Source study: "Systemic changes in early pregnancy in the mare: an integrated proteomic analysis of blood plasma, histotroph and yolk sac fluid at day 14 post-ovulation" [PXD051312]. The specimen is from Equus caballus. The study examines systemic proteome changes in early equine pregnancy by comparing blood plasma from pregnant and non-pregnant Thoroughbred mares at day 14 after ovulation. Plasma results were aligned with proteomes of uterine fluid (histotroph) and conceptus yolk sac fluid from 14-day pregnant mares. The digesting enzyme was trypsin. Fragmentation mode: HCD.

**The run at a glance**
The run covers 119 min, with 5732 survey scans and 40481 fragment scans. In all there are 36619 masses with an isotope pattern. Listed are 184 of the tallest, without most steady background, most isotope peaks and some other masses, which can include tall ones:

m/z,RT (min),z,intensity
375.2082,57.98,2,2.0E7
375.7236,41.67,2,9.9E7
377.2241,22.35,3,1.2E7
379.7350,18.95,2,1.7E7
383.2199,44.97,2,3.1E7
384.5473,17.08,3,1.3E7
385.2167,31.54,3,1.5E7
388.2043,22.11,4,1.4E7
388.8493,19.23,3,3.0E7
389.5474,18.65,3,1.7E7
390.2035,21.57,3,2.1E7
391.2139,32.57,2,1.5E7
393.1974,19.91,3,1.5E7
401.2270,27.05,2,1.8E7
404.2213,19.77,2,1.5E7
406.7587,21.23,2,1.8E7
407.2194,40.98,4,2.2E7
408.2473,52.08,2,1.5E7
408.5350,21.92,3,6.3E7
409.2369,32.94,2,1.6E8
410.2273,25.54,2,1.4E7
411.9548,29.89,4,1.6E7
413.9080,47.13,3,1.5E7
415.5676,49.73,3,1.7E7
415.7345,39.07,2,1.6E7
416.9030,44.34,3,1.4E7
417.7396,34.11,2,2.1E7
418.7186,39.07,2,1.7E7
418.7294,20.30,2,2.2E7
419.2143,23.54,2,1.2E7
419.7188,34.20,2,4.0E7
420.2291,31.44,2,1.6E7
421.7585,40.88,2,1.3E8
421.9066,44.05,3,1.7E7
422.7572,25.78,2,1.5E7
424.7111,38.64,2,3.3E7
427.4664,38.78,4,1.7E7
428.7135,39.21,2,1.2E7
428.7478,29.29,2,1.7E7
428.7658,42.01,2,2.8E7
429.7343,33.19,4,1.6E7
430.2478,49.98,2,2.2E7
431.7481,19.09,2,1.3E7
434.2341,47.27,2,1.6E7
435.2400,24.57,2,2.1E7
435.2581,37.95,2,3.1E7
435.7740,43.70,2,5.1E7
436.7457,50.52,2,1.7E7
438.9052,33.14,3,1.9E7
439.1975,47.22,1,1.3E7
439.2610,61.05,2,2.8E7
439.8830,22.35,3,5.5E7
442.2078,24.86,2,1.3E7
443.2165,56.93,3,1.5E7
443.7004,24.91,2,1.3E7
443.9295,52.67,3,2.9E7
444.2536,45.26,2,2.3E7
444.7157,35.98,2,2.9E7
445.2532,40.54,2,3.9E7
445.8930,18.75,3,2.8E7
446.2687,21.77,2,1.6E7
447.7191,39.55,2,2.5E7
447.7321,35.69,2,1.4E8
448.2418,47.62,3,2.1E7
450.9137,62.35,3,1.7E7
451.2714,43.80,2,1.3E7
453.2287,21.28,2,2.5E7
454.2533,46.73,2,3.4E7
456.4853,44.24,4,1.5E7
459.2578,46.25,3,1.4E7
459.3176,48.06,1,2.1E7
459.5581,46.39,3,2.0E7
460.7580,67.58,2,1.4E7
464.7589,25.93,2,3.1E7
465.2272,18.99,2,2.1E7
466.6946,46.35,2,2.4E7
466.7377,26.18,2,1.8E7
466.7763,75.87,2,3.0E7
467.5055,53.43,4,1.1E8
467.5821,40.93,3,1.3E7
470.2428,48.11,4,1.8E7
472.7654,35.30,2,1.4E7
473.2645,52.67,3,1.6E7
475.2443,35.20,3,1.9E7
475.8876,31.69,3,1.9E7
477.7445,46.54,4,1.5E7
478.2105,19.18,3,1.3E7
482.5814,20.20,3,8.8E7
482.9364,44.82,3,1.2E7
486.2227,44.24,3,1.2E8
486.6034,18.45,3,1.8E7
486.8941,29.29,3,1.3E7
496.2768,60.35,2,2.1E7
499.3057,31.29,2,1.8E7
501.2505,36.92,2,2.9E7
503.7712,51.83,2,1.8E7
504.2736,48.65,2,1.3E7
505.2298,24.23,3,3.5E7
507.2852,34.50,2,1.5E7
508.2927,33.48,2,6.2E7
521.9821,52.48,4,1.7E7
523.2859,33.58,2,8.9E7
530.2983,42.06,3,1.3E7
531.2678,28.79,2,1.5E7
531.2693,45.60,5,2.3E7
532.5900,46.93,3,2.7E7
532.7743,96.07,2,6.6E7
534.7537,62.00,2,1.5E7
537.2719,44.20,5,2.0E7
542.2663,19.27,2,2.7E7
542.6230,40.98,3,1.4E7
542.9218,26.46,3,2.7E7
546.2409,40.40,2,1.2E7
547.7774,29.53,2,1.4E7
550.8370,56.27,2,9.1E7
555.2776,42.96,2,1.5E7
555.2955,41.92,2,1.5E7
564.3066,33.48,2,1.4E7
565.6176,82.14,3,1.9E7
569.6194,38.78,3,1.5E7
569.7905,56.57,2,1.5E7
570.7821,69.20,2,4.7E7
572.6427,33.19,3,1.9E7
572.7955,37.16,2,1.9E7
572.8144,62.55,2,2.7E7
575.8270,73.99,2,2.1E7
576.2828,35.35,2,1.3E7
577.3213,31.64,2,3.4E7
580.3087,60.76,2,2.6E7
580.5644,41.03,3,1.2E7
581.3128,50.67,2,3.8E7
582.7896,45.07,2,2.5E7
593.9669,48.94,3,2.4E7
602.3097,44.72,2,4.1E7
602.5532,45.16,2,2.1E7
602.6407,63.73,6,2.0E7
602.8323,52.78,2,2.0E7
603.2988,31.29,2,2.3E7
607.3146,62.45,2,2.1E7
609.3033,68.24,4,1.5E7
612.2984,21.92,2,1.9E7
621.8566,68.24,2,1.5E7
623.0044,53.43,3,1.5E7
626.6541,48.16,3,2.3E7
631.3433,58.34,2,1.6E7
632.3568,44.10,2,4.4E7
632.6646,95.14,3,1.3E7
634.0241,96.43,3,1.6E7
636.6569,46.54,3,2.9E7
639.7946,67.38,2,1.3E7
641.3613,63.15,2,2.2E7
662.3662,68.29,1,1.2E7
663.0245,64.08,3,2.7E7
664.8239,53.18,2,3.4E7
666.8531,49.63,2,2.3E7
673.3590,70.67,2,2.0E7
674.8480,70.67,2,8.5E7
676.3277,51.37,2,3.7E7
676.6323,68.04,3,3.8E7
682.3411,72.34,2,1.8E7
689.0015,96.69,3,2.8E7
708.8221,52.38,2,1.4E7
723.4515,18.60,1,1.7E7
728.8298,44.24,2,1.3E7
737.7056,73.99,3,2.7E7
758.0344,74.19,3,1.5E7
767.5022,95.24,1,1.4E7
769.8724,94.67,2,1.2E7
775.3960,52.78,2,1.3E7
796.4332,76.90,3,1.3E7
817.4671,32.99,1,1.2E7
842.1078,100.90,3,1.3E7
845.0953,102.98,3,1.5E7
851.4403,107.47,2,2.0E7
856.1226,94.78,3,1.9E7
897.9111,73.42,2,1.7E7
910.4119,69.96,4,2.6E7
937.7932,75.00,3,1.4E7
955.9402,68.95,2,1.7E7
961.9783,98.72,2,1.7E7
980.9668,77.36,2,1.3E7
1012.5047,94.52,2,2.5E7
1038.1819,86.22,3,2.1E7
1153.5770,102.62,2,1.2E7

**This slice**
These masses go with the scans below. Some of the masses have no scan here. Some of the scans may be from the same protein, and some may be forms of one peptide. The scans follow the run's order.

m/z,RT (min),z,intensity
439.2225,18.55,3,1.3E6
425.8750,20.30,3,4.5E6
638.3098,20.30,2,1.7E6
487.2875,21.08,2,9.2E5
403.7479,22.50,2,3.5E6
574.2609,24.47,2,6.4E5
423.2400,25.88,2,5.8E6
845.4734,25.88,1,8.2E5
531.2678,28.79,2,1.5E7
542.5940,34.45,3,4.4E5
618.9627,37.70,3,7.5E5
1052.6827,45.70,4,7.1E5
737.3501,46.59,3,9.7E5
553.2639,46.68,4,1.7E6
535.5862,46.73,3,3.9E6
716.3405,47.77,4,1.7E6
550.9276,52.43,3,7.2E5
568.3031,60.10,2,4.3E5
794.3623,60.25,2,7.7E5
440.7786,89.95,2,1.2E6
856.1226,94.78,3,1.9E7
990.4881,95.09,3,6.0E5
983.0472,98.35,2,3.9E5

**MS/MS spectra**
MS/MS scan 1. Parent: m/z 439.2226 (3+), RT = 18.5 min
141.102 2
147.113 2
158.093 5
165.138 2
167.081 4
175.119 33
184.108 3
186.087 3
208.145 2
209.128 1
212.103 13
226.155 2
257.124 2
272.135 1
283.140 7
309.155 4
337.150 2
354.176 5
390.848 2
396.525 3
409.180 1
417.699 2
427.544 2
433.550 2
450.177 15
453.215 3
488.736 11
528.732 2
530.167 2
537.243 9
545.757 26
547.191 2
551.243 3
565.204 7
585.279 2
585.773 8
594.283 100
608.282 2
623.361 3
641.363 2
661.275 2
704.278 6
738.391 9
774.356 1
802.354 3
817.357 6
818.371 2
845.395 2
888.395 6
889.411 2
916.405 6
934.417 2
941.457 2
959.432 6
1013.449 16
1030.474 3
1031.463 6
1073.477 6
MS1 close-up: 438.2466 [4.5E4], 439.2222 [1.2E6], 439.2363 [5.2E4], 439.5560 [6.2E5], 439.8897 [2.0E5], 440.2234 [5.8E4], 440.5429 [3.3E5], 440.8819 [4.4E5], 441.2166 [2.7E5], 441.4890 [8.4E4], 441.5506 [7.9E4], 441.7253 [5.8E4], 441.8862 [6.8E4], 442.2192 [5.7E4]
Sequences that fit:
  KPNAAIRDC[Carbamidomethyl]DR (very strong)
Source protein: Hsc70-interacting protein-like protein (A0A3Q2HLY5)
Peaks accounted for: {"175.12": "y1", "450.18": "y3", "565.20": "y4", "417.70": "y6(2+)", "453.22": "y7(2+)", "488.74": "y8(2+)", "545.76": "y9(2+)", "594.28": "y10(2+)", "396.53": "y10(3+)", "226.16": "b2", "158.09": "y1-NH3", "272.14": "y2-H2O", "547.19": "y4-H2O", "704.28": "y5-NH3", "817.36": "y6-NH3", "409.18": "y6-NH3(2+)", "888.40": "y7-NH3", "959.43": "y8-NH3", "1073.48": "y9-NH3", "537.24": "y9-NH3(2+)", "585.28": "y10-H2O(2+)", "585.77": "y10-NH3(2+)", "208.15": "b2-H2O", "209.13": "b2-NH3", "433.55": "p-NH3(3+)", "184.11": "PN-CO internal", "186.09": "NA internal", "212.10": "PN internal", "257.12": "NAA internal", "283.14": "PNA internal", "354.18": "PNAA internal", "623.36": "PNAAIR internal"}

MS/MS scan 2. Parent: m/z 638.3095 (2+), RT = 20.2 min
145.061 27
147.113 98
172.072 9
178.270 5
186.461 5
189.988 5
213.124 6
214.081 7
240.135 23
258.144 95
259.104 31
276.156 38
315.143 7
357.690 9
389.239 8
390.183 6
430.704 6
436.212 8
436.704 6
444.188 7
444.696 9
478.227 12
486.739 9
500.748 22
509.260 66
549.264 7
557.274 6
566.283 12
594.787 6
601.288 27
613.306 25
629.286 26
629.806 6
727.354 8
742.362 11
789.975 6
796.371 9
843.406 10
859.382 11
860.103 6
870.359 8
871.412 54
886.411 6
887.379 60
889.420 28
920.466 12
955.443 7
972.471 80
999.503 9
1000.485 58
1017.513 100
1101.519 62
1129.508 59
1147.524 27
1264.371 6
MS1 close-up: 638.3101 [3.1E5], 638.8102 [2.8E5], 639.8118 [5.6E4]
Sequences that fit:
  SGNPTRNC[Carbamidomethyl]LEK (very strong)
Source protein: Cystathionine gamma-lyase (CTH, A0A9L0R180)
Peaks accounted for: {"147.11": "y1", "276.16": "y2", "389.24": "y3", "549.26": "y4", "920.47": "y7", "1017.51": "y8", "509.26": "y8(2+)", "566.28": "y9(2+)", "594.79": "y10(2+)", "145.06": "b2", "259.10": "b3", "613.31": "b6", "727.35": "b7", "887.38": "b8", "444.19": "b8(2+)", "1129.51": "b10", "258.14": "y2-H2O", "999.50": "y8-H2O", "1000.49": "y8-NH3", "500.75": "y8-NH3(2+)", "557.27": "y9-H2O(2+)", "870.36": "b8-NH3", "859.38": "a8", "172.07": "GN internal", "629.29": "PTRNC[Carbamidomethyl] internal", "742.36": "PTRNC[Carbamidomethyl]L internal"}

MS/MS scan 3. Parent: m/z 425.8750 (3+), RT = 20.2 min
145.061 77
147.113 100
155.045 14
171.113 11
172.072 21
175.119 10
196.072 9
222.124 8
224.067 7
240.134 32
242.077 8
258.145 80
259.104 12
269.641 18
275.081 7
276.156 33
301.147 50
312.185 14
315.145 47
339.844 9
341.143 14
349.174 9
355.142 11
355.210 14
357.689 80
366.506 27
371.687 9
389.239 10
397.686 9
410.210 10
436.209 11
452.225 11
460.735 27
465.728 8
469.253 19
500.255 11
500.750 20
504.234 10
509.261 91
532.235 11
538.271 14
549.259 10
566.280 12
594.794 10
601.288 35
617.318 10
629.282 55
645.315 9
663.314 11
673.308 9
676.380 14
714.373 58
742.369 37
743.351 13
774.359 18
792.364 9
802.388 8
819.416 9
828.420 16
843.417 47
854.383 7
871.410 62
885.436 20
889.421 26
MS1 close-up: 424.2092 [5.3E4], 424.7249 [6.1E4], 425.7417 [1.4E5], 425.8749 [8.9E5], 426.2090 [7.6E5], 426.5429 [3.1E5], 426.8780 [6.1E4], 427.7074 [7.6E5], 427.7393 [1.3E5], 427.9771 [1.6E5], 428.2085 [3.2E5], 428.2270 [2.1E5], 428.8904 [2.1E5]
The same neutral mass as scan 2, at another charge and at about the same time. The peaks in common include that scan's b2, b3, y1, y2, y3, y8(2+), y9(2+) and y10(2+).
Sequences that fit:
  SGNPTRNC[Carbamidomethyl]LEK (very strong)
Source protein: Cystathionine gamma-lyase (CTH, A0A9L0R180)
Peaks accounted for: {"147.11": "y1", "276.16": "y2", "389.24": "y3", "663.31": "y5", "819.42": "y6", "410.21": "y6(2+)", "460.74": "y7(2+)", "509.26": "y8(2+)", "339.84": "y8(3+)", "566.28": "y9(2+)", "594.79": "y10(2+)", "145.06": "b2", "259.10": "b3", "258.15": "y2-H2O", "802.39": "y6-NH3", "452.23": "y7-NH3(2+)", "500.26": "y8-H2O(2+)", "500.75": "y8-NH3(2+)", "242.08": "b3-NH3", "355.21": "PTR internal", "469.25": "NPTR internal", "629.28": "PTRNC[Carbamidomethyl] internal", "742.37": "PTRNC[Carbamidomethyl]L internal"}

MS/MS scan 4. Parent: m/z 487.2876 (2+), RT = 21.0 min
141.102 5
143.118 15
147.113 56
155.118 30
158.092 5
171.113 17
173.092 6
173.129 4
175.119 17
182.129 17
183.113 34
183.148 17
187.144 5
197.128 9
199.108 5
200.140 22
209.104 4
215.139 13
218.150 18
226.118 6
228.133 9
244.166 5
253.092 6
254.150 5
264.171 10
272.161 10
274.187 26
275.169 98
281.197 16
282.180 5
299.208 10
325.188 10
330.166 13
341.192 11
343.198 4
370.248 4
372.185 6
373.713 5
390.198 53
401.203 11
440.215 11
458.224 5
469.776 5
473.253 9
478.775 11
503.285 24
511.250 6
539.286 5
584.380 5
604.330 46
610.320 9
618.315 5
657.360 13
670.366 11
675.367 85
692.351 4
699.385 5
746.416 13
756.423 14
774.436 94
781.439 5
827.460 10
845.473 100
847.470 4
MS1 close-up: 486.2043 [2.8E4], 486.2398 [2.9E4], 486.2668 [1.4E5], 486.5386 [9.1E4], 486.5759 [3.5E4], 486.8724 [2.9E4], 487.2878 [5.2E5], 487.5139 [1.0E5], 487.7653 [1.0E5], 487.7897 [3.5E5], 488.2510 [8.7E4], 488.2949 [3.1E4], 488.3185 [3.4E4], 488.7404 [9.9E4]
Sequences that fit:
  KAVATLDGAK (very strong)
Source protein: Cystathionine gamma-lyase (CTH, A0A9L0R180)
Peaks accounted for: {"147.11": "y1", "218.15": "y2", "275.17": "y3", "390.20": "y4", "503.29": "y5", "604.33": "y6", "675.37": "y7", "774.44": "y8", "845.47": "y9", "200.14": "b2", "299.21": "b3", "370.25": "b4", "584.38": "b6", "756.42": "b8", "827.46": "b9", "372.19": "y4-H2O", "657.36": "y7-H2O", "182.13": "b2-H2O", "183.11": "b2-NH3", "281.20": "b3-H2O", "282.18": "b3-NH3", "478.78": "p-NH3(2+)", "143.12": "AV-CO internal", "171.11": "AV internal", "173.09": "AT internal", "187.14": "TL-CO internal", "197.13": "TL-H2O internal", "215.14": "TL internal", "254.15": "VAT-H2O internal", "272.16": "VAT internal", "330.17": "TLD internal", "343.20": "AVAT internal", "401.20": "ATLD internal"}

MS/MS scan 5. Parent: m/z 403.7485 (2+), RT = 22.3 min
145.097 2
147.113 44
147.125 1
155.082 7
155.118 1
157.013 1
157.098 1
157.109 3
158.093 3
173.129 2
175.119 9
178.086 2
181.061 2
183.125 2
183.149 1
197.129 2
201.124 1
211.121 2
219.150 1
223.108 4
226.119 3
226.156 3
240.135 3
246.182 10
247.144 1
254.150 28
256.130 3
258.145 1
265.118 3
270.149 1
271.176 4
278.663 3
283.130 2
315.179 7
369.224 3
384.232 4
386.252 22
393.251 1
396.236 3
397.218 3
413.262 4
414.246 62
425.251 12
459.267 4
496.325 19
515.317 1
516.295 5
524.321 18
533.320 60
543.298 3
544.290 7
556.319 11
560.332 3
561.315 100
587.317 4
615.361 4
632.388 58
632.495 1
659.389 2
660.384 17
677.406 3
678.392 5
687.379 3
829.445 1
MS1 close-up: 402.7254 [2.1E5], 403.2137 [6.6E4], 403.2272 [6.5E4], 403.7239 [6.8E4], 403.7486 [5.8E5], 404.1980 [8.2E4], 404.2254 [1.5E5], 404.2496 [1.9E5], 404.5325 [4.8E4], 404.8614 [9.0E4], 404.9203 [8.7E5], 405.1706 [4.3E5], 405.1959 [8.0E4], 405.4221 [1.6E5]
Sequences that fit:
  RASVFVK (strong)
Source protein: Hsc70-interacting protein-like protein (A0A3Q2HLY5)
Peaks accounted for: {"147.11": "y1", "246.18": "y2", "393.25": "y3", "315.18": "b3", "414.25": "b4", "561.32": "b5", "660.38": "b6", "211.12": "b2-NH3", "396.24": "b4-H2O", "397.22": "b4-NH3", "544.29": "b5-NH3", "386.25": "a4", "533.32": "a5", "632.39": "a6", "219.15": "VF-CO internal", "240.14": "ASV-H2O internal", "247.14": "VF internal", "258.15": "ASV internal"}

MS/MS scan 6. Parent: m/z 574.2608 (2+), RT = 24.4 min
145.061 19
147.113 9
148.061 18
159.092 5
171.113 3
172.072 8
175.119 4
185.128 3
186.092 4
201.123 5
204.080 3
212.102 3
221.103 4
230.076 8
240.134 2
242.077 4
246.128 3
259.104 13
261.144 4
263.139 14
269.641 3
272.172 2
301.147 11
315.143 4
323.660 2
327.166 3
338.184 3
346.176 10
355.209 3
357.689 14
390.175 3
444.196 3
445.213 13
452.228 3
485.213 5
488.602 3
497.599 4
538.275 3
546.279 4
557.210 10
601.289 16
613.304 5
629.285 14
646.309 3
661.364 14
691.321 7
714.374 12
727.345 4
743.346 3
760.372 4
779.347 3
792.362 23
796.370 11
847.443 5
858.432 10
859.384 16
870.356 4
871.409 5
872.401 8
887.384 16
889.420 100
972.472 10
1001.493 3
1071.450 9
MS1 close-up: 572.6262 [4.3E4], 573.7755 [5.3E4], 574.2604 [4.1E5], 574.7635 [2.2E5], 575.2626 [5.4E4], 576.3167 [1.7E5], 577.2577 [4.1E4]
Relative to scan 3, the neutral mass is about 128.10 Da lighter. The peaks in common include that scan's b2 and b3. Moved by the same mass, divided by the ion's charge: that scan's y2 to 148.06 (y1 here), y3 to 261.14 (y2 here), y6 to 691.32 (y5 here), y8(2+) to 445.21 (y7(2+) here).
Sequences that fit:
  SGNPTRNC[Carbamidomethyl]LE (very strong)
Source protein: Cystathionine gamma-lyase (CTH, A0A9L0R180)
Peaks accounted for: {"148.06": "y1", "261.14": "y2", "691.32": "y5", "792.36": "y6", "889.42": "y7", "445.21": "y7(2+)", "145.06": "b2", "259.10": "b3", "613.30": "b6", "727.35": "b7", "887.38": "b8", "444.20": "b8(2+)", "871.41": "y7-H2O", "872.40": "y7-NH3", "242.08": "b3-NH3", "870.36": "b8-NH3", "859.38": "a8", "172.07": "GN internal", "212.10": "NP internal", "355.21": "PTR internal", "629.29": "PTRNC[Carbamidomethyl] internal"}

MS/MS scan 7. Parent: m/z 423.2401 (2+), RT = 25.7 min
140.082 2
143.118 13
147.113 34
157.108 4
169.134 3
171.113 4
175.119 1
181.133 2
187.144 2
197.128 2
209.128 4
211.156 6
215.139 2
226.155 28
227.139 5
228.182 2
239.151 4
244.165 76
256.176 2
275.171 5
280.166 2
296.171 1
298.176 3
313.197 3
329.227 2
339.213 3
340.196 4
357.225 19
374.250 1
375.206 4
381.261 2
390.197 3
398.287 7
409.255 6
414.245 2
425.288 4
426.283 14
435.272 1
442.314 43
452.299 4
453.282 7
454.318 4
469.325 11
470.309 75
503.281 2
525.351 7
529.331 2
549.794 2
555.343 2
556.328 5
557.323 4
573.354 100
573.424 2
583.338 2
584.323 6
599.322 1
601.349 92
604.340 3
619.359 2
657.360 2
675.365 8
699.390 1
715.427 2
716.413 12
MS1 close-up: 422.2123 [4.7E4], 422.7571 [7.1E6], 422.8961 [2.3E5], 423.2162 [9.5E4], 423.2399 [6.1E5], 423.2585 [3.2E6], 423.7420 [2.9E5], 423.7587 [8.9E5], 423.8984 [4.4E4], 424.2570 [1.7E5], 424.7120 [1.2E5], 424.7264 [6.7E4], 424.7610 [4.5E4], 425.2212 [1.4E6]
Against scan 4, this peptide measures about 128.10 Da lighter. Recurring here: scan 4's y1, y3, y4, y5 and y7. Shifted by that mass: that scan's b3 to 171.11 (b2 here).
Sequences that fit:
  AVATLDGAK (strong)
Source protein: Cystathionine gamma-lyase (CTH, A0A9L0R180)
Peaks accounted for: {"147.11": "y1", "275.17": "y3", "390.20": "y4", "503.28": "y5", "675.37": "y7", "171.11": "b2", "657.36": "y7-H2O", "143.12": "a2"}
Another precursor seems to contribute: RVTIMPK, charge 2, m/z 422.76; its peaks: y2 244.17, b2 256.18, b3 357.23, y3 375.21, b4 470.31, b5 601.35

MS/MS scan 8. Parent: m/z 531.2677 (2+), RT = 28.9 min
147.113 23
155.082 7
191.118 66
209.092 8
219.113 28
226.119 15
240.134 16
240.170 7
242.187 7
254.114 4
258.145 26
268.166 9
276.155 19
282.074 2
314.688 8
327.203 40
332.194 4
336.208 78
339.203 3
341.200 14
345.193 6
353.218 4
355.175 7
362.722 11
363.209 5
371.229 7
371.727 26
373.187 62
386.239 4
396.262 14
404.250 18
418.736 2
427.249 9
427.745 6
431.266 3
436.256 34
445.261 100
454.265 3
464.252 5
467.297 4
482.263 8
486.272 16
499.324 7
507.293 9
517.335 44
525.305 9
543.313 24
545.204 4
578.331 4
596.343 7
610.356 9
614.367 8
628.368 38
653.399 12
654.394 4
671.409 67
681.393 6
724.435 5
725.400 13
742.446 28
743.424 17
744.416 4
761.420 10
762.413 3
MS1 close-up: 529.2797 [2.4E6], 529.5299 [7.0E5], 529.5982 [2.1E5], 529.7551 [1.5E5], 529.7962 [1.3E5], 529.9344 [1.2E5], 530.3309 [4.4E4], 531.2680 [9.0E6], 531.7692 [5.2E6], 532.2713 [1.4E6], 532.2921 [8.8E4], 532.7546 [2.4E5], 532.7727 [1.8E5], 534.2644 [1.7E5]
Sequences that fit: unknown

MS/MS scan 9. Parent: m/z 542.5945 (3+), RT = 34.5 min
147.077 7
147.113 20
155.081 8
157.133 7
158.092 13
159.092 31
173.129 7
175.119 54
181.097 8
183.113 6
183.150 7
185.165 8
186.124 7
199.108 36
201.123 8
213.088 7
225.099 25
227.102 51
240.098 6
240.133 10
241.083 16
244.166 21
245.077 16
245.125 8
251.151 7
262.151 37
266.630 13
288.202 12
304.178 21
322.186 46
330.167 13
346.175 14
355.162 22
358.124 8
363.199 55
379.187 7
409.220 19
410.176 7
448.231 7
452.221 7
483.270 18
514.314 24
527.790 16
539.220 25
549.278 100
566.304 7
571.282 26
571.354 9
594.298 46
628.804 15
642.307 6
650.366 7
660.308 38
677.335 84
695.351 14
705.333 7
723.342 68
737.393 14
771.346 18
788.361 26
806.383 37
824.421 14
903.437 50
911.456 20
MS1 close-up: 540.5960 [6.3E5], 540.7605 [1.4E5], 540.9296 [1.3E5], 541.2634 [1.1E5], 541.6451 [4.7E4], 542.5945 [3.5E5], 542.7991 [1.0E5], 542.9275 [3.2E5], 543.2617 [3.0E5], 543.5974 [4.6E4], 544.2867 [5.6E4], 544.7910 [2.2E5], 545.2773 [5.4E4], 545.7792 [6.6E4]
Sequences that fit:
  AIHSGQEPEQWTSR (very strong)
Source protein: Cystathionine gamma-lyase (CTH, A0A9L0R180)
Peaks accounted for: {"175.12": "y1", "262.15": "y2", "363.20": "y3", "549.28": "y4", "677.34": "y5", "806.38": "y6", "903.44": "y7", "452.22": "y7(2+)", "322.19": "b3", "409.22": "b4", "594.30": "b6", "723.34": "b7", "158.09": "y1-NH3", "245.13": "y2-NH3", "346.18": "y3-NH3", "266.63": "y4-NH3(2+)", "660.31": "y5-NH3", "330.17": "y5-H2O(2+)", "788.36": "y6-H2O", "304.18": "b3-H2O", "448.23": "b5-H2O", "705.33": "b7-H2O", "157.13": "a2", "566.30": "a6", "695.35": "a7", "199.11": "EP-CO internal", "225.10": "HS internal", "227.10": "EP internal", "251.15": "IH internal", "355.16": "QEP internal", "410.18": "HSGQ internal", "159.09": "imm W"}

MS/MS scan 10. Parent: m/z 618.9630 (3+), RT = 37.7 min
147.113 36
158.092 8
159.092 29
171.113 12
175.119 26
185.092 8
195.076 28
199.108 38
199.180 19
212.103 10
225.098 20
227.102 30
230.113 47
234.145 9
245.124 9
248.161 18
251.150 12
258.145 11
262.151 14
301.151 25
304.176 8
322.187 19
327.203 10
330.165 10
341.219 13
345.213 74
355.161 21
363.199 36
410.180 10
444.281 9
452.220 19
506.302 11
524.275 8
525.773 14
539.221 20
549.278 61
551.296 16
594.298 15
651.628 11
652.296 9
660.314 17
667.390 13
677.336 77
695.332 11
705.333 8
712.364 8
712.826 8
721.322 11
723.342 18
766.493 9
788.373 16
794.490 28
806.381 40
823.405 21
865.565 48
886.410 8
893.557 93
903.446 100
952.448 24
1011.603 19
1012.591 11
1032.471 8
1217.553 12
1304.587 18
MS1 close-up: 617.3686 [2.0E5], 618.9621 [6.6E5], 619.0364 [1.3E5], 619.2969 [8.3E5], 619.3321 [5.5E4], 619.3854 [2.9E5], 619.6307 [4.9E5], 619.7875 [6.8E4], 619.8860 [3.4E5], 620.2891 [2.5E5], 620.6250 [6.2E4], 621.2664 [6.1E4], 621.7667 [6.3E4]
Relative to scan 9, this peptide measures about 229.11 Da heavier. Shared peaks include scan 9's y1, y2, y3, y4, y5, y6 and y7(2+). Shifted by that mass: that scan's b3 to 551.30 (b5 here), b6 to 823.41 (b8 here), b7 to 952.45 (b9 here).
Sequences that fit:
  TQAIHSGQEPEQWTSR (very strong)
Source protein: Cystathionine gamma-lyase (CTH, A0A9L0R180)
Peaks accounted for: {"175.12": "y1", "262.15": "y2", "363.20": "y3", "549.28": "y4", "677.34": "y5", "806.38": "y6", "452.22": "y7(2+)", "1032.47": "y8", "1217.55": "y10", "1304.59": "y11", "721.32": "y12(2+)", "230.11": "b2", "301.15": "b3", "551.30": "b5", "823.41": "b8", "952.45": "b9", "158.09": "y1-NH3", "245.12": "y2-NH3", "660.31": "y5-NH3", "330.17": "y5-H2O(2+)", "788.37": "y6-H2O", "886.41": "y7-NH3", "212.10": "b2-H2O", "199.11": "EP-CO internal", "225.10": "HS internal", "227.10": "EP internal", "251.15": "IH internal", "322.19": "AIH internal", "355.16": "QEP internal", "410.18": "HSGQ internal", "159.09": "imm W"}

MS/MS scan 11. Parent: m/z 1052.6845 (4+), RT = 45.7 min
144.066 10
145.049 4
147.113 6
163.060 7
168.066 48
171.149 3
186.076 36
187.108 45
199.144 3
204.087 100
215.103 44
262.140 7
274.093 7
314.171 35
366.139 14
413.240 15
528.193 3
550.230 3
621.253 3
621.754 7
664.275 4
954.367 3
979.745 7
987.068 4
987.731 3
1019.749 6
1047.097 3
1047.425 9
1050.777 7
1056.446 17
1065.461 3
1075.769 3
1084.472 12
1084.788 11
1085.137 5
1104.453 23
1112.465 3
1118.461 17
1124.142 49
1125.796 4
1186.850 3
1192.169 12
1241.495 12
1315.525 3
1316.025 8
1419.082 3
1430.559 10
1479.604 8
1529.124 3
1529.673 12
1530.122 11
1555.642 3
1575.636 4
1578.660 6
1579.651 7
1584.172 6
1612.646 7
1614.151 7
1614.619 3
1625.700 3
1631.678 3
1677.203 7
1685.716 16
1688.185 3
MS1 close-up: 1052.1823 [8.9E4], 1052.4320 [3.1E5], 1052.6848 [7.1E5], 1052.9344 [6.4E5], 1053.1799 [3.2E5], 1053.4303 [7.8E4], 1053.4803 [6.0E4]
Sequences that fit:
  DVVVVNDRWGQNC[Carbamidomethyl]SC[Carbamidomethyl]HHGGYYNC[Carbamidomethyl]QDK, glycosylated (about 1038 Da of glycan, composition uncertain), taking the precursor as the M+2 isotope peak (strong)
Source protein: Alpha-L-fucosidase (FUCA1, F6SS69)
Peaks accounted for: {"147.11": "y1", "262.14": "y2", "550.23": "y4", "664.28": "y5", "1047.43": "y8", "1104.45": "y9", "1241.50": "y10", "621.25": "y10(2+)", "215.10": "b2", "314.17": "b3", "413.24": "b4", "1419.08": "y23-NH3(2+)", "187.11": "a2", "144.07": "ox HexNAc fragment", "168.07": "ox HexNAc-2H2O", "186.08": "ox HexNAc-H2O", "204.09": "ox HexNAc", "366.14": "ox HexHexNAc", "528.19": "ox Hex2HexNAc", "1056.45": "Y0(3+)", "1124.14": "Y1(3+)", "1584.17": "Y0(2+)", "1685.72": "Y1(2+)", "171.15": "VV-CO internal", "199.14": "VV internal"}

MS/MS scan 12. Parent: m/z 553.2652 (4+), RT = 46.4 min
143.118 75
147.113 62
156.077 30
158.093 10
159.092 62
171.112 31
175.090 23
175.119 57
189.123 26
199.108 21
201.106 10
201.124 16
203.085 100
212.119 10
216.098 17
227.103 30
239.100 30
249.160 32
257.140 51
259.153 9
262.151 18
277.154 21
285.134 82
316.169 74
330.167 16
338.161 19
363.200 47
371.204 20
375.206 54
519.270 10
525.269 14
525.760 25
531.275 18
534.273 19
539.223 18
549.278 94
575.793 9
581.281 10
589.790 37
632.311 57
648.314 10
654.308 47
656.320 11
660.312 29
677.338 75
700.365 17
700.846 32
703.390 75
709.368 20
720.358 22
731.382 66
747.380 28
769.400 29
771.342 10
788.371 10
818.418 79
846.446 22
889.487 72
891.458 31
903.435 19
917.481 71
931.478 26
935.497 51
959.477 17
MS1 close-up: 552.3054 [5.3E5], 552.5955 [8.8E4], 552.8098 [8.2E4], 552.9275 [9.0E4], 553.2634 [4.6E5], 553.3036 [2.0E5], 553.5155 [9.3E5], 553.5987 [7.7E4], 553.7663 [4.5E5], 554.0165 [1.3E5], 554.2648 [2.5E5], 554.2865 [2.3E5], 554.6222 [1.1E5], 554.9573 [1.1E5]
Against scan 10, this peptide measures about 355.16 Da heavier. Shared peaks include scan 10's y1, y2, y3, y4 and y5. Moved by the same mass: scan 10's b3 to 656.32 (b6 here).
Sequences that fit:
  HFATQAIHSGQEPEQWTSR (very strong)
Source protein: Cystathionine gamma-lyase (CTH, A0A9L0R180)
Peaks accounted for: {"175.12": "y1", "262.15": "y2", "363.20": "y3", "549.28": "y4", "677.34": "y5", "903.44": "y7", "285.13": "b2", "656.32": "b6", "769.40": "b7", "525.76": "b10(2+)", "589.79": "b11(2+)", "654.31": "b12(2+)", "158.09": "y1-NH3", "660.31": "y5-NH3", "330.17": "y5-H2O(2+)", "788.37": "y6-H2O", "338.16": "b3-H2O", "581.28": "b11-NH3(2+)", "257.14": "a2", "159.09": "imm W"}

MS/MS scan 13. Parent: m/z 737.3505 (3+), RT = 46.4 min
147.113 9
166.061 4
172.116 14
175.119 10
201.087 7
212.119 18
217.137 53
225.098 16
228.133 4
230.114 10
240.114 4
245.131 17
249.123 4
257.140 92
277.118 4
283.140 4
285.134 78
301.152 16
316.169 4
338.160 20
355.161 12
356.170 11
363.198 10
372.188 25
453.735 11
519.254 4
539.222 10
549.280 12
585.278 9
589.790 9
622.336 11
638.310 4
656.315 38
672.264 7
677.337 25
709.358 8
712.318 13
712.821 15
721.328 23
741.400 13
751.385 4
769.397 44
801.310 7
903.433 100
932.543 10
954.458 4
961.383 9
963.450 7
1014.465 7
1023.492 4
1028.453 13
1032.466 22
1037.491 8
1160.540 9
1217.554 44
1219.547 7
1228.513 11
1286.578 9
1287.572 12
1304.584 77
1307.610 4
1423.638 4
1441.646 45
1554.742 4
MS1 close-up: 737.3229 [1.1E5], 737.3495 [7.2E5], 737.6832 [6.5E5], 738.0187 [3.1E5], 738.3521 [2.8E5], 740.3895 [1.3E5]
Same neutral mass as scan 12, at another charge and at about the same time. Recurring here: that scan's b6, b7, b11(2+), y1, y3, y4, y5 and y7.
Sequences that fit:
  HFATQAIHSGQEPEQWTSR (very strong)
Source protein: Cystathionine gamma-lyase (CTH, A0A9L0R180)
Peaks accounted for: {"175.12": "y1", "363.20": "y3", "549.28": "y4", "677.34": "y5", "903.43": "y7", "1032.47": "y8", "1160.54": "y9", "1217.55": "y10", "1304.58": "y11", "1441.65": "y12", "721.33": "y12(2+)", "1554.74": "y13", "963.45": "y17(2+)", "285.13": "b2", "356.17": "b3", "585.28": "b5", "656.32": "b6", "769.40": "b7", "453.74": "b8(2+)", "589.79": "b11(2+)", "1307.61": "b12", "1014.47": "y8-H2O", "1286.58": "y11-H2O", "1287.57": "y11-NH3", "1423.64": "y12-H2O", "712.32": "y12-H2O(2+)", "712.82": "y12-NH3(2+)", "954.46": "y17-H2O(2+)", "338.16": "b3-H2O", "638.31": "b6-H2O", "751.39": "b7-H2O", "257.14": "a2", "741.40": "a7", "225.10": "HS internal", "230.11": "TQ internal", "283.14": "ATQ-H2O internal", "301.15": "ATQ internal", "355.16": "QEP internal", "372.19": "ATQA internal"}

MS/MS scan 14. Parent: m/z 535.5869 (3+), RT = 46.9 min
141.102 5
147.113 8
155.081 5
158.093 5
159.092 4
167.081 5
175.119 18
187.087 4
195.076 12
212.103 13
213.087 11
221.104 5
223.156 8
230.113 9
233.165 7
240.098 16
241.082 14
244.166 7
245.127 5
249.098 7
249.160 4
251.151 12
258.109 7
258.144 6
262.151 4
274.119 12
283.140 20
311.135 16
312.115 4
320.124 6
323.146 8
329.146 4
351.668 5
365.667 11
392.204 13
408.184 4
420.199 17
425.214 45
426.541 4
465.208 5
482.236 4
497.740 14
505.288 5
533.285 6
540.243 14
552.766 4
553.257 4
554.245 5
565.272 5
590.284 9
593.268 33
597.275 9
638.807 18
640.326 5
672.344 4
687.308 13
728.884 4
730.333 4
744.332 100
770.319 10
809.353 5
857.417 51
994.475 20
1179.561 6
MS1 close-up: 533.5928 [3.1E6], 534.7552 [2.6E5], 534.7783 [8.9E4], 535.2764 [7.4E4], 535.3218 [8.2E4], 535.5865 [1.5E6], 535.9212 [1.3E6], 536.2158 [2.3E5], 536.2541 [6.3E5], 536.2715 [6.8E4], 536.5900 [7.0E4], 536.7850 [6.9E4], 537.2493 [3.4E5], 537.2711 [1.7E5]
Sequences that fit:
  QEAPGQHLGFDYSR (very strong)
Source protein: Cystathionine gamma-lyase (CTH, A0A9L0R180)
Peaks accounted for: {"175.12": "y1", "262.15": "y2", "425.21": "y3", "540.24": "y4", "687.31": "y5", "744.33": "y6", "857.42": "y7", "994.48": "y8", "497.74": "y8(2+)", "1179.56": "y10", "590.28": "y10(2+)", "638.81": "y11(2+)", "258.11": "b2", "329.15": "b3", "158.09": "y1-NH3", "245.13": "y2-NH3", "552.77": "y9-H2O(2+)", "553.26": "y9-NH3(2+)", "240.10": "b2-H2O", "241.08": "b2-NH3", "311.14": "b3-H2O", "312.12": "b3-NH3", "408.18": "b4-H2O", "465.21": "b5-H2O", "593.27": "b6-H2O", "730.33": "b7-H2O", "365.67": "b7-H2O(2+)", "230.11": "a2", "155.08": "PG internal", "223.16": "HL-CO internal", "251.15": "HL internal", "283.14": "PGQ internal", "320.12": "GFD internal", "323.15": "GQH internal", "420.20": "PGQH internal", "533.29": "PGQHL internal"}

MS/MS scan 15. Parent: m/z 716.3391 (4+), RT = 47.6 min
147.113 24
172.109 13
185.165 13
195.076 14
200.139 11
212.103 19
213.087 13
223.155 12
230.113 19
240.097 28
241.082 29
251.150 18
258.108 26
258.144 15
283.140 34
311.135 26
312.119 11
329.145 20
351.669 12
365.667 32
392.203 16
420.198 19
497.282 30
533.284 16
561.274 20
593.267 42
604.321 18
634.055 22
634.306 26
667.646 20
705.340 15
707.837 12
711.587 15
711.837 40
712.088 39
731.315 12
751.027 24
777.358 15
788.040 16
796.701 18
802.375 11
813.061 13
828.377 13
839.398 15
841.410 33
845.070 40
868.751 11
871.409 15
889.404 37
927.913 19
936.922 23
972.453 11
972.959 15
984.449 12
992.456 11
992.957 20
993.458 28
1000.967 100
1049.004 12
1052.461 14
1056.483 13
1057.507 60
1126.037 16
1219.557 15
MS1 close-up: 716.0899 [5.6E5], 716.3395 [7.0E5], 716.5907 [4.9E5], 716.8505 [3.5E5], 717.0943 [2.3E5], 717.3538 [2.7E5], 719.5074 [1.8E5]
Sequences that fit:
  QEAPGQHLGFDYSRSGNPTRNC[Carbamidomethyl]LEK picked at isotope +1 (strong)
Source protein: Cystathionine gamma-lyase (CTH, A0A9L0R180)
Peaks accounted for: {"147.11": "y1", "841.41": "y14(2+)", "561.27": "y14(3+)", "972.45": "y16(2+)", "1000.97": "y17(2+)", "667.65": "y17(3+)", "1057.51": "y18(2+)", "705.34": "y18(3+)", "1126.04": "y19(2+)", "751.03": "y19(3+)", "845.07": "y22(3+)", "634.06": "y22(4+)", "868.75": "y23(3+)", "258.11": "b2", "329.15": "b3", "258.14": "y2-H2O", "992.46": "y17-NH3(2+)", "240.10": "b2-H2O", "241.08": "b2-NH3", "311.14": "b3-H2O", "312.12": "b3-NH3", "593.27": "b6-H2O", "731.32": "b7-NH3", "365.67": "b7-H2O(2+)", "828.38": "b15-H2O(2+)", "230.11": "a2", "711.59": "p-H2O(4+)", "711.84": "p-NH3(4+)", "212.10": "NP internal", "223.16": "HL-CO internal", "251.15": "HL internal", "283.14": "PGQ internal", "420.20": "PGQH internal", "533.28": "PGQHL internal", "634.31": "y22(4+) 13C", "712.09": "p-NH3(4+) 13C", "972.96": "y16(2+) 13C", "992.96": "y17-NH3(2+) 13C", "993.46": "y17-NH3(2+) 13C2"}

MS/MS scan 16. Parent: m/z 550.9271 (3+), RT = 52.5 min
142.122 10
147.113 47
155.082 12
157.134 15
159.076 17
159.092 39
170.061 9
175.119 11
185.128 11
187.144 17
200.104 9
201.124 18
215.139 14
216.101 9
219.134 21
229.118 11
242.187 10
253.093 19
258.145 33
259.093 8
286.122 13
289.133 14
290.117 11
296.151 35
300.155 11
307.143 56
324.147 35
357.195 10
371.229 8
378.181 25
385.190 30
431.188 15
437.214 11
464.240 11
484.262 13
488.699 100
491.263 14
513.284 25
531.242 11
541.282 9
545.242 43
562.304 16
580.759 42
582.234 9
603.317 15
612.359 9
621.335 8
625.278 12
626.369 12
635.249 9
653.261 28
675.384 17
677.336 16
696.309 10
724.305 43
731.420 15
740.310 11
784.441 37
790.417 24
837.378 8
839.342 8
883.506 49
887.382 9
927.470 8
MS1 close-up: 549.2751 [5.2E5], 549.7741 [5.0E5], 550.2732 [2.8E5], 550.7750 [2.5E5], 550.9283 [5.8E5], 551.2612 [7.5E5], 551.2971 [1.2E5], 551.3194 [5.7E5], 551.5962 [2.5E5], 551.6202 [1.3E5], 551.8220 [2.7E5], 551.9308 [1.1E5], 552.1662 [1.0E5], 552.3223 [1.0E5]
Sequences that fit:
  HWEEAAHDLALAC[Carbamidomethyl]K (very strong)
Source protein: Hsc70-interacting protein-like protein (A0A3Q2HLY5)
Peaks accounted for: {"147.11": "y1", "307.14": "y2", "378.18": "y3", "491.26": "y4", "562.30": "y5", "675.38": "y6", "790.42": "y7", "927.47": "y8", "464.24": "y8(2+)", "324.15": "b2", "582.23": "b4", "653.26": "b5", "724.31": "b6", "431.19": "b7(2+)", "488.70": "b8(2+)", "545.24": "b9(2+)", "580.76": "b10(2+)", "289.13": "y2-H2O", "290.12": "y2-NH3", "635.25": "b5-H2O", "296.15": "a2", "696.31": "a6", "157.13": "LA-CO internal", "185.13": "LA internal", "201.12": "DL-CO internal", "229.12": "DL internal", "253.09": "HD internal", "259.09": "EE internal", "300.16": "DLA internal", "437.21": "AHDL internal", "159.09": "imm W"}

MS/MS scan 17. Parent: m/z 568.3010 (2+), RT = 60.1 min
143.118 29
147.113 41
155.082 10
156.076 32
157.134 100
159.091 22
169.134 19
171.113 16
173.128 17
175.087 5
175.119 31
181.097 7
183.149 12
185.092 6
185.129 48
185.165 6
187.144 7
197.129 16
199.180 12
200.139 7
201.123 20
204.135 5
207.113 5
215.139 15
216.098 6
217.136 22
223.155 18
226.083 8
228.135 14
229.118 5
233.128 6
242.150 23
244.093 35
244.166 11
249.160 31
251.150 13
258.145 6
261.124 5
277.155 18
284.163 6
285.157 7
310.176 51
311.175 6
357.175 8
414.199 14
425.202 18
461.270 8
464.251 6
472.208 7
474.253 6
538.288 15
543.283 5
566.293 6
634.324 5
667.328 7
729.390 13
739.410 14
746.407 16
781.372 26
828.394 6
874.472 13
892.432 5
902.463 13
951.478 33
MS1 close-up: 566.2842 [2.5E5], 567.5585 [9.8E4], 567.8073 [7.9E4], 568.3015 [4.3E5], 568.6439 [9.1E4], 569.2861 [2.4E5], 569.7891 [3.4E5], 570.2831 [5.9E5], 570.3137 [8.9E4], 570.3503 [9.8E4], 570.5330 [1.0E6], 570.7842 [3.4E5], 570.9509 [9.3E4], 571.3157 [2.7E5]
Sequences that fit:
  ALGLNEIDYK (very strong)
Source protein: Unconventional myosin-VI (MYO6, A0A9L0SQC2)
Peaks accounted for: {"147.11": "y1", "310.18": "y2", "425.20": "y3", "538.29": "y4", "667.33": "y5", "781.37": "y6", "951.48": "y8", "185.13": "b2", "242.15": "b3", "157.13": "a2", "285.16": "GLN internal", "357.18": "LNE internal", "414.20": "GLNE internal"}

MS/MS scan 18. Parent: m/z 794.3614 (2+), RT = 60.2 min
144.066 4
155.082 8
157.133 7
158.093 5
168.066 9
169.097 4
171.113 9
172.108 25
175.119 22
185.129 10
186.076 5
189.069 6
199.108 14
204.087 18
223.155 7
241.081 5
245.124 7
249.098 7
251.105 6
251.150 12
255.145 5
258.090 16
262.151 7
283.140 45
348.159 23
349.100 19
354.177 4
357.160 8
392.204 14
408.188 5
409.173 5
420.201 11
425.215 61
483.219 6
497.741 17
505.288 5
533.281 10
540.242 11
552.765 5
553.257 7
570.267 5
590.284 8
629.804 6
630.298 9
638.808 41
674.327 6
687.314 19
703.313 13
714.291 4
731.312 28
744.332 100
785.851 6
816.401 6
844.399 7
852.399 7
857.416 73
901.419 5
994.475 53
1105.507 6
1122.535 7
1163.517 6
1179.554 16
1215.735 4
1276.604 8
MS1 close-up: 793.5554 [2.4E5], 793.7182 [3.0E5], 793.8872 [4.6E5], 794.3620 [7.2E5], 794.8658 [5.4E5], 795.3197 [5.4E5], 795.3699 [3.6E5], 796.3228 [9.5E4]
Compared with scan 14, this peptide measures about 17.03 Da lighter. Recurring here: scan 14's y5, y6, y7, y8, y8(2+), y10, y10(2+) and y11(2+). Shifted by that mass: scan 14's b2 to 241.08.
Sequences that fit:
  [Gln->pyro-Glu]-QEAPGQHLGFDYSR (very strong)
Source protein: Cystathionine gamma-lyase (CTH, A0A9L0R180)
Peaks accounted for: {"175.12": "y1", "262.15": "y2", "425.22": "y3", "540.24": "y4", "687.31": "y5", "744.33": "y6", "857.42": "y7", "994.48": "y8", "497.74": "y8(2+)", "1122.54": "y9", "1179.55": "y10", "590.28": "y10(2+)", "1276.60": "y11", "638.81": "y11(2+)", "674.33": "y12(2+)", "241.08": "b2", "409.17": "b4", "731.31": "b7", "844.40": "b8", "901.42": "b9", "1163.52": "b11", "158.09": "y1-NH3", "245.12": "y2-NH3", "408.19": "y3-NH3", "1105.51": "y9-NH3", "552.77": "y9-H2O(2+)", "553.26": "y9-NH3(2+)", "629.80": "y11-H2O(2+)", "630.30": "y11-NH3(2+)", "714.29": "b7-NH3", "703.31": "a7", "816.40": "a8", "785.85": "p-NH3(2+)", "155.08": "PG internal", "169.10": "AP internal", "171.11": "LG internal", "223.16": "HL-CO internal", "251.11": "YS internal", "251.15": "HL internal", "283.14": "PGQ internal", "354.18": "APGQ internal", "420.20": "PGQH internal", "533.28": "PGQHL internal"}

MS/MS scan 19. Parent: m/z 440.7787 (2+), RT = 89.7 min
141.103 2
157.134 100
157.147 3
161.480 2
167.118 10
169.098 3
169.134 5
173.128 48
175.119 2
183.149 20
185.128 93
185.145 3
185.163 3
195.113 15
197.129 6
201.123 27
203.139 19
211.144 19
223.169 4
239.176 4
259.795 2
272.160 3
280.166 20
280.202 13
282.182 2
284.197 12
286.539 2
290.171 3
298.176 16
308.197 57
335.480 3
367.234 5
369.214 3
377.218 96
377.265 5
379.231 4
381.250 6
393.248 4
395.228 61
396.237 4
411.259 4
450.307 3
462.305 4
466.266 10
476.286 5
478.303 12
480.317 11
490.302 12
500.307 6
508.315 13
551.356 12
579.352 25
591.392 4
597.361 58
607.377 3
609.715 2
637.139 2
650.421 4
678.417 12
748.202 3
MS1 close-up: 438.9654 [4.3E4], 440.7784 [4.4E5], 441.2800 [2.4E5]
Sequences that fit:
  ALVPPISLA (very strong)
Source protein: Cystathionine gamma-lyase (CTH, A0A9L0R180)
Peaks accounted for: {"203.14": "y2", "290.17": "y3", "500.31": "y5", "597.36": "y6", "185.13": "b2", "284.20": "b3", "381.25": "b4", "478.30": "b5", "591.39": "b6", "678.42": "b7", "272.16": "y3-H2O", "579.35": "y6-H2O", "167.12": "b2-H2O", "157.13": "a2", "450.31": "a5", "650.42": "a7", "280.17": "PIS-H2O internal", "298.18": "PIS internal", "308.20": "PPI internal", "395.23": "PPIS internal", "411.26": "PISL internal", "508.32": "PPISL internal"}

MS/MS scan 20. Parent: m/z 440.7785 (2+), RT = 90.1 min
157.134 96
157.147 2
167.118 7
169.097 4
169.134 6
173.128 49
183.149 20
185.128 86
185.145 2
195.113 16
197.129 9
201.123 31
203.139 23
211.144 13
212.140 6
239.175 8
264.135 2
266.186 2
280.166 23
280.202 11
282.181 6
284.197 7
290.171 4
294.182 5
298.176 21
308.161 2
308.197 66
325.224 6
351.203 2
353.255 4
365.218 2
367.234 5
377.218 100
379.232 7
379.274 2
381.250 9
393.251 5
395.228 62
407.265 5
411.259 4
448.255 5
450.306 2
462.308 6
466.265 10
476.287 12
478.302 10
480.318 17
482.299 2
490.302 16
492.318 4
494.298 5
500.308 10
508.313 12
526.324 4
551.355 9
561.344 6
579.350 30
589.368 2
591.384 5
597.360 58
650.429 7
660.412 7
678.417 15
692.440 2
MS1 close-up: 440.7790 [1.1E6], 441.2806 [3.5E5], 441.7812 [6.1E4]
Same precursor as scan 19 and at about the same time. Shared peaks include that scan's b4, b5, b6, b7, y2, y3, y5 and y6.
Sequences that fit:
  ALVPPISLA (very strong)
Source protein: Cystathionine gamma-lyase (CTH, A0A9L0R180)
Peaks accounted for: {"203.14": "y2", "290.17": "y3", "500.31": "y5", "597.36": "y6", "185.13": "b2", "284.20": "b3", "381.25": "b4", "478.30": "b5", "591.38": "b6", "678.42": "b7", "482.30": "y5-H2O", "579.35": "y6-H2O", "167.12": "b2-H2O", "266.19": "b3-H2O", "660.41": "b7-H2O", "157.13": "a2", "353.26": "a4", "450.31": "a5", "280.17": "PIS-H2O internal", "294.18": "VPP internal", "298.18": "PIS internal", "308.20": "PPI internal", "395.23": "PPIS internal", "407.27": "LVPP internal", "411.26": "PISL internal", "508.31": "PPISL internal"}

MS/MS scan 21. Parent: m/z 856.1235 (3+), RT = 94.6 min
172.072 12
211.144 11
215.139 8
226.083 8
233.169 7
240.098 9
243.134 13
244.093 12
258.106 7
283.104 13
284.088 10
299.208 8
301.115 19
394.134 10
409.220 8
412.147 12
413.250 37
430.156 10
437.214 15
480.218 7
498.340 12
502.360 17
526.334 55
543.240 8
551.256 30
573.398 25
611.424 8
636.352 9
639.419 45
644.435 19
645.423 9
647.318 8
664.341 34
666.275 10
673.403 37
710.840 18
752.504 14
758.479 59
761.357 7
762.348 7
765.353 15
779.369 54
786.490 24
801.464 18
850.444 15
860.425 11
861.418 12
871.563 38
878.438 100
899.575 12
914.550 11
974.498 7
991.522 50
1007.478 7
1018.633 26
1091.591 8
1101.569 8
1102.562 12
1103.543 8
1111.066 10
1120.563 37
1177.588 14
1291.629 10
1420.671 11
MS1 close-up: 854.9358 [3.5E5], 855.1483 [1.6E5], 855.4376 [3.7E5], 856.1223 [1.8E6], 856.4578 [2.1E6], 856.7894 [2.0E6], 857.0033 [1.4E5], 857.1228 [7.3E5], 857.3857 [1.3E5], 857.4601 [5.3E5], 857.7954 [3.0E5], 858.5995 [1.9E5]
Sequences that fit: not identified

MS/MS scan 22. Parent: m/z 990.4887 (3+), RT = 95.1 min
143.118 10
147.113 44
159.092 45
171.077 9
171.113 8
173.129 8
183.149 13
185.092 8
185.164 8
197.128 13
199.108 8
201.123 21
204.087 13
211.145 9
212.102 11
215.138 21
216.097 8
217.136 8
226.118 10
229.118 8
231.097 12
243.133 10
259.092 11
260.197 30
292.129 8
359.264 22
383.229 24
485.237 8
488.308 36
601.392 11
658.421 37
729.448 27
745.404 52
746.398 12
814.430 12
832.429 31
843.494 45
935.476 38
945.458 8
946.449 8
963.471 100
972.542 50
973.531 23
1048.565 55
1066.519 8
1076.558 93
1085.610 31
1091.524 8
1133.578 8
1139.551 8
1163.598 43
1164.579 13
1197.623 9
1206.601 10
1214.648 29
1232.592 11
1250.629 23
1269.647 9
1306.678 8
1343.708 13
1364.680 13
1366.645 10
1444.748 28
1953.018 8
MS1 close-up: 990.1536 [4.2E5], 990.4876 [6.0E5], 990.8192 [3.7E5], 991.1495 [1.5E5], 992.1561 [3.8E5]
Sequences that fit:
  VLRNFDSMISSNC[Carbamidomethyl]TEELENAGIEVLK picked at isotope +1 (very strong)
Source protein: Glutathione reductase (GSR, F7DTP2)
Peaks accounted for: {"147.11": "y1", "260.20": "y2", "359.26": "y3", "488.31": "y4", "601.39": "y5", "658.42": "y6", "729.45": "y7", "843.49": "y8", "972.54": "y9", "1085.61": "y10", "1214.65": "y11", "1343.71": "y12", "1444.75": "y13", "745.40": "b6", "832.43": "b7", "963.47": "b8", "1076.56": "b9", "1163.60": "b10", "1250.63": "b11", "1364.68": "b12", "1197.62": "y11-NH3", "814.43": "b7-H2O", "945.46": "b8-H2O", "946.45": "b8-NH3", "1232.59": "b11-H2O", "185.16": "a2", "935.48": "a8", "1048.57": "a9", "143.12": "GI-CO internal", "171.11": "GI internal", "173.13": "IS-CO internal", "201.12": "IS internal", "215.14": "EL-CO internal", "229.12": "EV internal", "231.10": "TE internal", "243.13": "EL internal", "259.09": "EE internal"}

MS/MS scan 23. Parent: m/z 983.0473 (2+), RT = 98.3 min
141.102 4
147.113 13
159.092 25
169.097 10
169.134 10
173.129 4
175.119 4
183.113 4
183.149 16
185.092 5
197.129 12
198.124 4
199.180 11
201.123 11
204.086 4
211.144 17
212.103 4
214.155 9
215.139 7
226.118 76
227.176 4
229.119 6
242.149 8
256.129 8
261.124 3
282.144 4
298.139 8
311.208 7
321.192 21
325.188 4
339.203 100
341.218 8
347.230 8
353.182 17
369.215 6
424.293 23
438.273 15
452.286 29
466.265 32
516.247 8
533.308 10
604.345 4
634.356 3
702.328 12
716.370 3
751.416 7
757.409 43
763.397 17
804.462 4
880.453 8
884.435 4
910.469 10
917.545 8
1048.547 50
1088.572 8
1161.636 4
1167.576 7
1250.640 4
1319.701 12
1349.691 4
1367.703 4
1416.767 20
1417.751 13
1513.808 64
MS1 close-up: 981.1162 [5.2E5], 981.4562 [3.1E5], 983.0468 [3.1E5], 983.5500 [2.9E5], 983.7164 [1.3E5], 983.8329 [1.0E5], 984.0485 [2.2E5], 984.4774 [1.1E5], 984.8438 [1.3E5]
Sequences that fit:
  LPQLPPSALPAEFAWTVK (very strong)
Source protein: Alpha-L-fucosidase (FUCA1, F6SS69)
Peaks accounted for: {"147.11": "y1", "347.23": "y3", "533.31": "y4", "604.35": "y5", "751.42": "y6", "880.45": "y7", "1048.55": "y9", "1161.64": "y10", "1319.70": "y12", "1416.77": "y13", "1513.81": "y14", "757.41": "y14(2+)", "211.14": "b2", "339.20": "b3", "452.29": "b4", "804.46": "b8", "917.55": "b9", "321.19": "b3-H2O", "183.15": "a2", "311.21": "a3", "424.29": "a4", "141.10": "PA-CO internal", "169.10": "PA internal", "173.13": "TV-CO internal", "183.11": "TV-H2O internal", "185.09": "PS internal", "198.12": "PQ-CO internal", "201.12": "TV internal", "214.16": "QL-CO internal", "226.12": "PQ internal", "242.15": "QL internal", "256.13": "PSA internal", "282.14": "PPS internal", "298.14": "PAE internal", "353.18": "PPSA internal", "369.22": "PSAL internal", "466.27": "PPSAL internal", "516.25": "PAEFA internal", "702.33": "PAEFAW internal", "159.09": "imm W"}

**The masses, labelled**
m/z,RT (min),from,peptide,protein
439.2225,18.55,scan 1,KPNAAIRDC[Carbamidomethyl]DR,Hsc70-interacting protein-like protein (A0A3Q2HLY5)
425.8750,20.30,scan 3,SGNPTRNC[Carbamidomethyl]LEK,CTH
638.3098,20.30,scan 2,SGNPTRNC[Carbamidomethyl]LEK,CTH
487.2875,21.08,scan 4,KAVATLDGAK,CTH
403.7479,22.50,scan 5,RASVFVK,Hsc70-interacting protein-like protein (A0A3Q2HLY5)
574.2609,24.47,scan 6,SGNPTRNC[Carbamidomethyl]LE,CTH
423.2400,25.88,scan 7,AVATLDGAK,CTH
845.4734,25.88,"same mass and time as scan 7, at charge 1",AVATLDGAK,CTH
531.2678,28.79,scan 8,unlabelled,-
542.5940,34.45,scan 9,AIHSGQEPEQWTSR,CTH
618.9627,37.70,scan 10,TQAIHSGQEPEQWTSR,CTH
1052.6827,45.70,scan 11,"DVVVVNDRWGQNC[Carbamidomethyl]SC[Carbamidomethyl]HHGGYYNC[Carbamidomethyl]QDK carrying about 1038 Da of N-glycan of unsettled composition, taking the precursor as the M+2 isotope peak",FUCA1
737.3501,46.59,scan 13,HFATQAIHSGQEPEQWTSR,CTH
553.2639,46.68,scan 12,HFATQAIHSGQEPEQWTSR,CTH
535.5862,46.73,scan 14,QEAPGQHLGFDYSR,CTH
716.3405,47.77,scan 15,QEAPGQHLGFDYSRSGNPTRNC[Carbamidomethyl]LEK picked at isotope +1,CTH
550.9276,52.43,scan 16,HWEEAAHDLALAC[Carbamidomethyl]K,Hsc70-interacting protein-like protein (A0A3Q2HLY5)
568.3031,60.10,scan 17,ALGLNEIDYK,MYO6
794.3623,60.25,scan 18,[Gln->pyro-Glu]-QEAPGQHLGFDYSR,CTH
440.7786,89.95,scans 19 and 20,ALVPPISLA,CTH
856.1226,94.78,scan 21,unlabelled,-
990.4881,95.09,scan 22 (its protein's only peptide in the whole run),VLRNFDSMISSNC[Carbamidomethyl]TEELENAGIEVLK picked at isotope +1,GSR (rests on one peptide)
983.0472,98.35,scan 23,LPQLPPSALPAEFAWTVK,FUCA1

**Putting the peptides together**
- Scans 1, 5 and 16: 3 peptides of Hsc70-interacting protein-like protein (A0A3Q2HLY5). These scans cover residues 154-160, 163-173 and 197-210 of its 369 residues.
- Scans 2, 3, 4, 6, 7, 9, 10, 12, 13, 14, 15, 18, 19 and 20: 10 peptides of Cystathionine gamma-lyase (CTH, A0A9L0R180). These scans cover residues 44-71 and 76-109 of its 432 residues.
- Scans 11 and 23: 2 peptides of Alpha-L-fucosidase (FUCA1, F6SS69). These scans cover residues 267-292 and 454-471 of its 476 residues.